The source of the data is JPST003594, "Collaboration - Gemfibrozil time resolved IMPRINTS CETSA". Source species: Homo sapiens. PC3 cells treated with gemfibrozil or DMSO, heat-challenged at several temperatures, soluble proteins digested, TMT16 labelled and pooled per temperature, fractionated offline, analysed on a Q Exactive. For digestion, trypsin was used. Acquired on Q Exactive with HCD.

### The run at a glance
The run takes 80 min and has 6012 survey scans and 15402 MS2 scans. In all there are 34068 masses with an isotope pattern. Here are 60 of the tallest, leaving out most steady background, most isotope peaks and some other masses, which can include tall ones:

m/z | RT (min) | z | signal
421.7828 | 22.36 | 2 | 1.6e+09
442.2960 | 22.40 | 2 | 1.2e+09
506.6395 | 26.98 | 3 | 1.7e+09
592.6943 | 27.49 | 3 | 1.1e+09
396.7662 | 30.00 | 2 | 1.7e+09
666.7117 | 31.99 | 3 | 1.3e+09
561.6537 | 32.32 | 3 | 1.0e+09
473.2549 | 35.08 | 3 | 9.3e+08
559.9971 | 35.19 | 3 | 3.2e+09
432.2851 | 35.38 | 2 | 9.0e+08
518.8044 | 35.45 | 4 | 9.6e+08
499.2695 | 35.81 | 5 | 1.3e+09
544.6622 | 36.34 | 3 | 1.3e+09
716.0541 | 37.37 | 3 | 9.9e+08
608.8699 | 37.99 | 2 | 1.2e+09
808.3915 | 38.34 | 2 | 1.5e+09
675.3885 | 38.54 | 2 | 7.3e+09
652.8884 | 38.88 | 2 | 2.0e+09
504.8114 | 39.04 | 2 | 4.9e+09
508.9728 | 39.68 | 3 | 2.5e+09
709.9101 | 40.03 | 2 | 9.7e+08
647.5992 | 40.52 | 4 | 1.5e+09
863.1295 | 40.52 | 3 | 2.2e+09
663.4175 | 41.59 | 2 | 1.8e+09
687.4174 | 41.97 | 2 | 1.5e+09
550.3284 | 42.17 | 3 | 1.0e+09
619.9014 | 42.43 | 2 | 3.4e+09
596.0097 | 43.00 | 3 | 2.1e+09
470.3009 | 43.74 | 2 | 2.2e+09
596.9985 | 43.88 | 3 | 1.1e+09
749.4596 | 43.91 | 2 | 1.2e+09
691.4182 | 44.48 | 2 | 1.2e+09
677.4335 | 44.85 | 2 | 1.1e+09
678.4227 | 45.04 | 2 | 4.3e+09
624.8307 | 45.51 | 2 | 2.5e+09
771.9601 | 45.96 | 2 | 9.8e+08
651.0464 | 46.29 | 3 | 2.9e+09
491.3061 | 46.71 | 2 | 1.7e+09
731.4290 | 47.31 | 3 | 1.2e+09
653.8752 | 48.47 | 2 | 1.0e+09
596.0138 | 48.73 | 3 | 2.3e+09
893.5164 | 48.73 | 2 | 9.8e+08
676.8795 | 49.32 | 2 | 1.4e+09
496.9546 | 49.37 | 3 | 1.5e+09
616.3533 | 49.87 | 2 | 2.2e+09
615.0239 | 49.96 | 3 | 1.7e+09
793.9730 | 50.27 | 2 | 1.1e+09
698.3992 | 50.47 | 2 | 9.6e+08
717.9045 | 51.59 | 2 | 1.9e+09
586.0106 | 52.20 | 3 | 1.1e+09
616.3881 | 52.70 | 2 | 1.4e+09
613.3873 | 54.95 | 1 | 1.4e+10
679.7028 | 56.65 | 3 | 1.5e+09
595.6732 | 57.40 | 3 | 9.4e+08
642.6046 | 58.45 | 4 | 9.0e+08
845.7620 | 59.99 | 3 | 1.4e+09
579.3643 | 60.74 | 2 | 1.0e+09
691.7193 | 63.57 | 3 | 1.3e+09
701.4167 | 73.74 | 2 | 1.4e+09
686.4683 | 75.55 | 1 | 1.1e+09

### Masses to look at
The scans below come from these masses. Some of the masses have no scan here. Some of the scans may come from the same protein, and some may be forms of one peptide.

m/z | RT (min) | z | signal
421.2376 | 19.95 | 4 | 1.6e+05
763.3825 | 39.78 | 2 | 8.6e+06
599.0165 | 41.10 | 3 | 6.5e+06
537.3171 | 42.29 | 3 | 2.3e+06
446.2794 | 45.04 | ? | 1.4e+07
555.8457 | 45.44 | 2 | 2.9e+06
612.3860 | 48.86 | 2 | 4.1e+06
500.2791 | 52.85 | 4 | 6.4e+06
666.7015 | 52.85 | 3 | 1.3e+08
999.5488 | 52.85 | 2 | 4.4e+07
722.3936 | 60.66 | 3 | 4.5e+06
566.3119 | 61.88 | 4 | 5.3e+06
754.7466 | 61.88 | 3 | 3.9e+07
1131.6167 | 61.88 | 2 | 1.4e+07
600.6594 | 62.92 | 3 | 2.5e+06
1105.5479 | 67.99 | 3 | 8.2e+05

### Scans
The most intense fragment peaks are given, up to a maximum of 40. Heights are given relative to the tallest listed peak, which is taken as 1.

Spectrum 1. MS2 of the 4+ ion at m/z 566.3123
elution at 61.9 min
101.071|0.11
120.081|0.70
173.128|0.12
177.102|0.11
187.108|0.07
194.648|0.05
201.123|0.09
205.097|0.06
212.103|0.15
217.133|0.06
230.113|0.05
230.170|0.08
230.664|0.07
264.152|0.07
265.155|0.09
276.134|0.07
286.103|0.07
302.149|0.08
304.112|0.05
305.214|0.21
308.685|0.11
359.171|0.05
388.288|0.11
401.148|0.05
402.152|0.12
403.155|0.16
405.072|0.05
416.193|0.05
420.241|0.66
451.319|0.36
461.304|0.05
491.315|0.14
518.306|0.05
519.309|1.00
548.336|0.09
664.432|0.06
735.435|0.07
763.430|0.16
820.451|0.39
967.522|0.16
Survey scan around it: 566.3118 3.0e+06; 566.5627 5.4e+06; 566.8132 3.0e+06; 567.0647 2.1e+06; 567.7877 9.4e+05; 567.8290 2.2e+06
Leading candidate: [TMTpro]-DVPFGFQTVTSDVNK[TMTpro] (confidence 99%)
From: Serpin B5 (SERPINB5, P36952)
Labelled peaks: 101.07 immonium Q; 120.08 immonium F; 173.13 internal-TV-CO; 177.10 internal-FG-CO; 201.12 internal-TV; 205.10 internal-FG; 212.10 internal-QT-H2O; 230.11 internal-QT; 276.13 internal-FQ; 286.10 internal-TSD-H2O; 302.15 internal-PFG; 304.11 internal-TSD; 305.21 whole tag; 420.24 b1; 451.32 y1; 491.32 a2; 519.31 b2; 548.34 y2-NH3; 664.43 y3; 735.44 a4; 763.43 b4; 820.45 b5; 967.52 b6

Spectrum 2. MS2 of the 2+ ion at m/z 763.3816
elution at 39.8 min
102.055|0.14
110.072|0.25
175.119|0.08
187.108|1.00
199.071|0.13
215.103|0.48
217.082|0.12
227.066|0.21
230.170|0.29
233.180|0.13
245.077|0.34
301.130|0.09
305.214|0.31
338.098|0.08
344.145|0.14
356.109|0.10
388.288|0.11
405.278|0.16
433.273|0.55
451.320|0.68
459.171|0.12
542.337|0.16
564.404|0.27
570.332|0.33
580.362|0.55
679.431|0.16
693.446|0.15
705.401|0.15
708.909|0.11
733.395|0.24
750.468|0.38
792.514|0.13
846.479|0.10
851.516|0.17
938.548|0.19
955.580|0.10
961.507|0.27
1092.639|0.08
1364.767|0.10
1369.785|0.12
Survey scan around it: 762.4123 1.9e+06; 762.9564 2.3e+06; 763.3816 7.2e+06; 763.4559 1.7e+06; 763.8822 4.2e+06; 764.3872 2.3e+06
Leading candidate: DVEDESTGLEK[TMTpro] (confidence 99%)
From: Serpin B5 (SERPINB5, P36952)
Labelled peaks: 102.06 immonium E; 187.11 a2; 199.07 internal-ES-H2O; 215.10 b2; 217.08 internal-ES; 227.07 internal-ED-H2O; 245.08 internal-ED; 305.21 whole tag; 344.15 b3; 451.32 y1; 459.17 b4; 580.36 y2; 693.45 y3; 750.47 y4; 851.52 y5; 938.55 y6

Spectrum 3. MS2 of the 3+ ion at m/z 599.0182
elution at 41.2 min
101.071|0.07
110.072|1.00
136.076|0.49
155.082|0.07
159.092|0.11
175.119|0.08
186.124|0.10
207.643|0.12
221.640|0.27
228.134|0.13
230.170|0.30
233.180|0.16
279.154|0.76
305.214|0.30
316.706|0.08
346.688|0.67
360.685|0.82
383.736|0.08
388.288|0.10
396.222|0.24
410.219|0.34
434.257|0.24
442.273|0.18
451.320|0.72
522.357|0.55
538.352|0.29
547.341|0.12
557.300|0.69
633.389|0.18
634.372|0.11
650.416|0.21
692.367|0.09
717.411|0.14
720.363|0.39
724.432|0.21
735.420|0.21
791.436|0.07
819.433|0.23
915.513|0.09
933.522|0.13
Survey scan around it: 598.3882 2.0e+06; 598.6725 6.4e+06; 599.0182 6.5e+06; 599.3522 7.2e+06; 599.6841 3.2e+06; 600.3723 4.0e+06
Leading candidate: [TMTpro]-HDYVLNVQAK[TMTpro] (confidence 99%)
From: Carbonic anhydrase 5B, mitochondrial (CA5B, Q9Y2D0)
Labelled peaks: 101.07 immonium Q; 110.07 immonium H; 136.08 immonium Y; 221.64 b1++; 228.13 internal-LN; 279.15 b2++; 305.21 whole tag; 360.69 b3++; 410.22 b4++; 442.27 b1; 451.32 y1; 522.36 y2; 557.30 b2; 633.39 y3-NH3; 650.42 y3; 692.37 a3; 720.36 b3; 791.44 a4; 819.43 b4

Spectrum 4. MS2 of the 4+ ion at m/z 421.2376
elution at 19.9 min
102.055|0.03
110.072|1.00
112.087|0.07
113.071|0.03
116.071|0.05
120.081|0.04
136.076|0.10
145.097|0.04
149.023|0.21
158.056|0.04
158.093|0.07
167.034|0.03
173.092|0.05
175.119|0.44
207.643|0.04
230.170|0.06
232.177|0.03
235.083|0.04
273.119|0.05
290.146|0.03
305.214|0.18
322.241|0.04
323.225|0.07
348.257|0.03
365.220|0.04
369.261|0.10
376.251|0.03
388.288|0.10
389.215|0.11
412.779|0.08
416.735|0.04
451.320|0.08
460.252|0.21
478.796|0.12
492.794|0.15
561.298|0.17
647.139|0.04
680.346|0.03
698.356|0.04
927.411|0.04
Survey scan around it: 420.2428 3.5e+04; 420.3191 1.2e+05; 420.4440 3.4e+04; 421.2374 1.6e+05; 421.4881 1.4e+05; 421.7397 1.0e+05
Leading candidate: [TMTpro]-K[TMTpro]SC[Carbamidomethyl]HTAVDR (confidence 99%)
From: Serotransferrin (TF, Q29443, Bos taurus), a common contaminant
Labelled peaks: 110.07 immonium H; 112.09 immonium R-NH3; 145.10 internal-TA-CO; 158.09 y1-NH3; 173.09 internal-TA; 175.12 y1; 273.12 y2-NH3; 290.15 y2; 305.21 whole tag; 369.26 b1++; 389.22 y3; 412.78 b2++; 416.74 parent-H2O++++; 460.25 y4; 492.79 b3++; 561.30 y5; 680.35 y6-H2O; 698.36 y6; 927.41 y8-H2O

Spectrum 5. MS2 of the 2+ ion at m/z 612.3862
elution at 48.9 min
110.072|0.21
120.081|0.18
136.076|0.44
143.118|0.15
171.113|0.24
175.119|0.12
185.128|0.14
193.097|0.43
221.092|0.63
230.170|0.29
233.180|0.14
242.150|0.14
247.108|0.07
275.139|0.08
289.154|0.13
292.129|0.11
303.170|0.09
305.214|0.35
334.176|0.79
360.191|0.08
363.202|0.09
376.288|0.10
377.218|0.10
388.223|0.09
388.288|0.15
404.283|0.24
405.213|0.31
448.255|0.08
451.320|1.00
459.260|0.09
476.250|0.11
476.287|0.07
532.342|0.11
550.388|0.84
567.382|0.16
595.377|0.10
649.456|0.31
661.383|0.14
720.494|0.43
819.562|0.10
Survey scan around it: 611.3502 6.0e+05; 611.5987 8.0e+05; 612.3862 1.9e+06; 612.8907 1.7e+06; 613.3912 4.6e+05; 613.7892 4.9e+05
Leading candidate: GYLAVAVVK[TMTpro] (confidence 99%)
From: Serotransferrin (TF, Q29443, Bos taurus), a common contaminant
Labelled peaks: 136.08 immonium Y; 143.12 internal-AV-CO; 171.11 internal-AV; 185.13 internal-LA; 193.10 a2; 221.09 b2; 242.15 internal-AVA; 305.21 whole tag; 334.18 b3; 377.22 a4; 405.21 b4; 451.32 y1; 550.39 y2; 649.46 y3; 720.49 y4; 819.56 y5

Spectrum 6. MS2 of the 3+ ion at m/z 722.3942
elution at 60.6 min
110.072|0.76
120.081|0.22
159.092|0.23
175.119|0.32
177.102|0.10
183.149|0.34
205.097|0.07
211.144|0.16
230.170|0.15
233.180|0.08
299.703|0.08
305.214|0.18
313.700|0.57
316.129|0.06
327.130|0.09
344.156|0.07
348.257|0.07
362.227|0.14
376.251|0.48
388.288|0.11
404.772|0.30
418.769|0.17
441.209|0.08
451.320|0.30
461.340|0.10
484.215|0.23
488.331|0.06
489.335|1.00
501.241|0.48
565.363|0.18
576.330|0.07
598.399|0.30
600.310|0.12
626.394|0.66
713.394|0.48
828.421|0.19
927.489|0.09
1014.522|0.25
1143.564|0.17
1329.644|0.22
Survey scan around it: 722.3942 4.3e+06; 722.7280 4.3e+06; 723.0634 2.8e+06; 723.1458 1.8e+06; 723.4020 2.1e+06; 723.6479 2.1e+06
Leading candidate: [TMTpro]-ALHPLWESVDLVPGGDR (confidence 99%)
From: Carbonic anhydrase 5B, mitochondrial (CA5B, Q9Y2D0)
Labelled peaks: 110.07 immonium H; 159.09 immonium W; 175.12 y1; 183.15 internal-PL-CO; 211.14 internal-PL; 305.21 whole tag; 313.70 b3++; 316.13 internal-WE; 327.13 internal-PGGD; 348.26 a1; 362.23 b4++; 376.25 b1; 418.77 b5++; 461.34 a2; 484.22 y5-NH3; 489.34 b2; 501.24 y5; 576.33 b7++; 598.40 a3; 600.31 y6; 626.39 b3; 713.39 y7; 828.42 y8; 927.49 y9; 1014.52 y10; 1143.56 y11; 1329.64 y12

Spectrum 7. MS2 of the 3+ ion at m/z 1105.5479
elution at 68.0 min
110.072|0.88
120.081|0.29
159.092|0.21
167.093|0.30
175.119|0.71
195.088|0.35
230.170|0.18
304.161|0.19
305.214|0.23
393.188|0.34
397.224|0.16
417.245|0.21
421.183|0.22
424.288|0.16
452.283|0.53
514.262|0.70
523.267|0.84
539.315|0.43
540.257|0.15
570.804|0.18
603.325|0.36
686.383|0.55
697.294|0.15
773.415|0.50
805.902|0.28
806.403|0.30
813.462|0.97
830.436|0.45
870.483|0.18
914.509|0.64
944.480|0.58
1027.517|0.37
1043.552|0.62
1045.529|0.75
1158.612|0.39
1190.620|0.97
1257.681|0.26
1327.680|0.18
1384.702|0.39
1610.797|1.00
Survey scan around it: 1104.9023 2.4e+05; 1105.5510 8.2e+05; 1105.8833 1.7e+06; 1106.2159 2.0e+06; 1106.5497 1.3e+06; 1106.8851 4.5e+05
Leading candidate: [TMTpro]-FSFSGNTLVSSSADPEGHFETPIWIER (confidence 99%)
From: Neutral alpha-glucosidase AB (GANAB, Q14697)
Labelled peaks: 110.07 immonium H; 120.08 immonium F; 159.09 immonium W; 167.09 internal-GH-CO; 175.12 y1; 195.09 internal-GH; 304.16 y2; 305.21 whole tag; 397.22 internal-PIW; 417.25 y3; 421.18 internal-PEGH; 424.29 a1; 452.28 b1; 539.32 b2; 603.33 y4; 686.38 b3; 697.29 internal-PEGHFE; 773.42 b4; 805.90 y13++; 806.40 y13++ iso1; 813.46 y6; 830.44 b5; 914.51 y7; 944.48 b6; 1027.52 b7-H2O; 1043.55 y8; 1045.53 b7; 1158.61 b8; 1190.62 y9; 1257.68 b9; 1327.68 y10; 1384.70 y11; 1610.80 y13

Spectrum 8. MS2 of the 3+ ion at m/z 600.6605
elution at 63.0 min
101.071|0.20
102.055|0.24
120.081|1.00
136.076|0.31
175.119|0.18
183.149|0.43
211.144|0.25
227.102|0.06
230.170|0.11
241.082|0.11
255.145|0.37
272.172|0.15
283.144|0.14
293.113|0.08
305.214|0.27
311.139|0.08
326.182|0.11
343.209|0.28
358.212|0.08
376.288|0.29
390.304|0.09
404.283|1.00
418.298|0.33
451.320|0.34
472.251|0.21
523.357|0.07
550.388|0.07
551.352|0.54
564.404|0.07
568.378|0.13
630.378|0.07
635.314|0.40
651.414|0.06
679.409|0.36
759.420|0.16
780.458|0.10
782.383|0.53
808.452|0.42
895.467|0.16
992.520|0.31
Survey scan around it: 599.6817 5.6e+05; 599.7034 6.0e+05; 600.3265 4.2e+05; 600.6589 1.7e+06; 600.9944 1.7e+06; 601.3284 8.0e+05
Leading candidate: [TMTpro]-VFQEPLFYEAPR (confidence 99%)
From: Procathepsin L (CTSL, P07711)
Labelled peaks: 101.07 immonium Q; 102.06 immonium E; 120.08 immonium F; 136.08 immonium Y; 175.12 y1; 183.15 internal-PL-CO; 211.14 internal-PL; 227.10 internal-EP; 255.15 y2-NH3; 272.17 y2; 283.14 internal-FY-CO; 293.11 internal-YE; 305.21 whole tag; 311.14 internal-FY; 326.18 y3-NH3; 343.21 y3; 358.21 internal-PLF; 376.29 a1; 404.28 b1; 472.25 y4; 523.36 a2; 551.35 b2; 635.31 y5; 651.41 a3; 679.41 b3; 780.46 a4; 782.38 y6; 808.45 b4; 895.47 y7; 992.52 y8

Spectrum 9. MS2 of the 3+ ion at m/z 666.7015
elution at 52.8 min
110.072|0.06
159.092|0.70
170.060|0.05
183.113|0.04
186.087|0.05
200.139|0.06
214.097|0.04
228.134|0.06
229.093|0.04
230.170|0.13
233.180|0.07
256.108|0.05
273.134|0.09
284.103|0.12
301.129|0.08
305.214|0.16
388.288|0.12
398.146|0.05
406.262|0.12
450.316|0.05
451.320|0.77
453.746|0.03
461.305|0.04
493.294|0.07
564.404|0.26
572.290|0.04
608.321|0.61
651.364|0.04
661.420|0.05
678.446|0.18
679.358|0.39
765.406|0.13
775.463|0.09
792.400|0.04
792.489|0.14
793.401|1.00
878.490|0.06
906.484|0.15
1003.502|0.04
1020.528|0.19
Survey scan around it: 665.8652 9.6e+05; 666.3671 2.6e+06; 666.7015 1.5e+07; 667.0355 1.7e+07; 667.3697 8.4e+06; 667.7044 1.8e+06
Leading candidate: [TMTpro]-TSDANINWNNLK[TMTpro] (confidence 99%)
From: Serotransferrin (TF, Q29443, Bos taurus), a common contaminant
Labelled peaks: 159.09 immonium W; 186.09 internal-AN; 200.14 internal-NI-CO; 228.13 internal-NI; 229.09 internal-NN; 273.13 internal-NW-CO; 301.13 internal-NW; 305.21 whole tag; 406.26 b1; 451.32 y1; 493.29 b2; 564.40 y2; 608.32 b3; 651.36 a4; 661.42 y3-NH3; 678.45 y3; 679.36 b4; 765.41 a5; 775.46 y4-NH3; 792.49 y4; 793.40 b5; 878.49 a6; 906.48 b6; 1003.50 b7-NH3; 1020.53 b7

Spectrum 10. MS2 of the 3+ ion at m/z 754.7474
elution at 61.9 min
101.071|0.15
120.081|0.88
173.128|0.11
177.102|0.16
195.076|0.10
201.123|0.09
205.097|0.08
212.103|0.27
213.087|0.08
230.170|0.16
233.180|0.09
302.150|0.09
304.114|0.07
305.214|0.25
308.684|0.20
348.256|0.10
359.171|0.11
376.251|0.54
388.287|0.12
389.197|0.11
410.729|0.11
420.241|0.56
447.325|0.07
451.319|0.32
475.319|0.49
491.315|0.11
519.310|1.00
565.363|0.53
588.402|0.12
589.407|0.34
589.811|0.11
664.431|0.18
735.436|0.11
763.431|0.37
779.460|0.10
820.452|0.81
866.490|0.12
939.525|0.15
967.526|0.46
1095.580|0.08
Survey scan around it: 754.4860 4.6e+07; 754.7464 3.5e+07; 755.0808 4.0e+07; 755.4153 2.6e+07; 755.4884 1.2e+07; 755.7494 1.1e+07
Same neutral mass as scan 1, in a different charge state and at about the same time. Shared peaks include scan 1's b1, b2, b4, b5, b6, y1 and y3.
Leading candidate: [TMTpro]-DVPFGFQTVTSDVNK[TMTpro] (confidence 99%)
From: Serpin B5 (SERPINB5, P36952)
Labelled peaks: 101.07 immonium Q; 120.08 immonium F; 173.13 internal-TV-CO; 177.10 internal-FG-CO; 201.12 internal-TV; 205.10 internal-FG; 302.15 internal-PFG; 304.11 internal-TSD; 305.21 whole tag; 420.24 b1; 451.32 y1; 491.32 a2; 519.31 b2; 565.36 y2; 664.43 y3; 735.44 a4; 763.43 b4; 779.46 y4; 820.45 b5; 866.49 y5; 939.53 a6; 967.53 b6; 1095.58 b7

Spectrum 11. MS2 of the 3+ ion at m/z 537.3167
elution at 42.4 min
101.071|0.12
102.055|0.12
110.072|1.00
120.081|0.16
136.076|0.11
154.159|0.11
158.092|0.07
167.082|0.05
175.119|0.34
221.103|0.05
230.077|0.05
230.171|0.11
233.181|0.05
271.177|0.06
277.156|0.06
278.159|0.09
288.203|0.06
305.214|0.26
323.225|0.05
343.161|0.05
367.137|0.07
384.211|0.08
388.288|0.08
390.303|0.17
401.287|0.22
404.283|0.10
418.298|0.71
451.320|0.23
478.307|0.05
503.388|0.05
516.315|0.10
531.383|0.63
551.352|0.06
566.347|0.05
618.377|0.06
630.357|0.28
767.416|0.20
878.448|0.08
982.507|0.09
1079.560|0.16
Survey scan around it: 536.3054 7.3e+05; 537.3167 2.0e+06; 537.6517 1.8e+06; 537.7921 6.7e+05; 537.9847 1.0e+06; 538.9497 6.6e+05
Leading candidate: [TMTpro]-LLPSQHNDIIR (confidence 99%)
From: Neutral alpha-glucosidase AB (GANAB, Q14697)
Labelled peaks: 101.07 immonium Q; 110.07 immonium H; 158.09 y1-NH3; 175.12 y1; 230.08 internal-ND; 271.18 y2-NH3; 288.20 y2; 305.21 whole tag; 343.16 internal-NDI; 367.14 internal-HND; 384.21 y6++; 390.30 a1; 401.29 y3; 418.30 b1; 503.39 a2; 516.32 y4; 531.38 b2; 630.36 y5; 767.42 y6; 878.45 y7-NH3; 982.51 y8; 1079.56 y9

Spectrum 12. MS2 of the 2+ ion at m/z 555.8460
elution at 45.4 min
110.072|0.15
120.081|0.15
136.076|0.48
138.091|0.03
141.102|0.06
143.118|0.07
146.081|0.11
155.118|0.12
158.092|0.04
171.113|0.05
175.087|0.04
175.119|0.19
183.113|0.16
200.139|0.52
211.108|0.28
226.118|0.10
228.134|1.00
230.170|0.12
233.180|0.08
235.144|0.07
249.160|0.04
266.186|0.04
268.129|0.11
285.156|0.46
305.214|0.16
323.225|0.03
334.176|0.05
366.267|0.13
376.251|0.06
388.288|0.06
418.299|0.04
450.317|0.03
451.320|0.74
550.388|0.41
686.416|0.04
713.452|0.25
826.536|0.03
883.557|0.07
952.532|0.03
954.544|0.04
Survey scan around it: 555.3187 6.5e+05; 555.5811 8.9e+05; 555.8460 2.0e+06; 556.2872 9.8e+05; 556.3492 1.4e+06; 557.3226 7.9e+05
Leading candidate: NLGLYVK[TMTpro] (confidence 99%)
From: Neutral alpha-glucosidase AB (GANAB, Q14697)
Labelled peaks: 136.08 immonium Y; 143.12 internal-LG-CO; 171.11 internal-LG; 200.14 a2; 211.11 b2-NH3; 228.13 b2; 268.13 b3-NH3; 285.16 b3; 305.21 whole tag; 334.18 internal-GLY; 451.32 y1; 550.39 y2; 713.45 y3; 826.54 y4; 883.56 y5

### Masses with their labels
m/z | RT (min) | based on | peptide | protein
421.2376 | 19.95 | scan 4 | [TMTpro]-K[TMTpro]SC[Carbamidomethyl]HTAVDR | TF of Bos taurus, a contaminant
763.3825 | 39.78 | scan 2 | DVEDESTGLEK[TMTpro] | SERPINB5
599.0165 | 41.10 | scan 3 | [TMTpro]-HDYVLNVQAK[TMTpro] | CA5B
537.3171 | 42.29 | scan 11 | [TMTpro]-LLPSQHNDIIR | GANAB
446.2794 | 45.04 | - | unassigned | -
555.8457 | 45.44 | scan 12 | NLGLYVK[TMTpro] | GANAB
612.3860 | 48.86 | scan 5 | GYLAVAVVK[TMTpro] | TF of Bos taurus, a contaminant
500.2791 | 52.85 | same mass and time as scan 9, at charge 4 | [TMTpro]-TSDANINWNNLK[TMTpro] | TF of Bos taurus, a contaminant
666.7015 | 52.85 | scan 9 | [TMTpro]-TSDANINWNNLK[TMTpro] | TF of Bos taurus, a contaminant
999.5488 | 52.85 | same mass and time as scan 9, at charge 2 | [TMTpro]-TSDANINWNNLK[TMTpro] | TF of Bos taurus, a contaminant
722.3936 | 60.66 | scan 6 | [TMTpro]-ALHPLWESVDLVPGGDR | CA5B
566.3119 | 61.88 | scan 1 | [TMTpro]-DVPFGFQTVTSDVNK[TMTpro] | SERPINB5
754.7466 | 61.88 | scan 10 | [TMTpro]-DVPFGFQTVTSDVNK[TMTpro] | SERPINB5
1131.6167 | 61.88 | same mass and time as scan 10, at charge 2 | [TMTpro]-DVPFGFQTVTSDVNK[TMTpro] | SERPINB5
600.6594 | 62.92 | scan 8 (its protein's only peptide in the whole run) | [TMTpro]-VFQEPLFYEAPR | CTSL (rests on one peptide)
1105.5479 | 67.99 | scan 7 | [TMTpro]-FSFSGNTLVSSSADPEGHFETPIWIER | GANAB

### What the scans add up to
- Scans 1, 2 and 10: 2 peptides of Serpin B5 (SERPINB5, P36952). These scans cover residues 65-79 and 235-245 of its 375 residues.
- Scans 3 and 6: 2 peptides of Carbonic anhydrase 5B, mitochondrial (CA5B, Q9Y2D0). These scans cover residues 47-63 and 298-307 of its 317 residues.
- Scans 4, 5 and 9: 3 peptides of Serotransferrin (TF, Q29443, Bos taurus), a common contaminant. These scans cover residues 448-468 and 471-479 of its 704 residues.
- Scans 7, 11 and 12: 3 peptides of Neutral alpha-glucosidase AB (GANAB, Q14697). These scans cover residues 485-491, 688-698 and 865-891 of its 944 residues.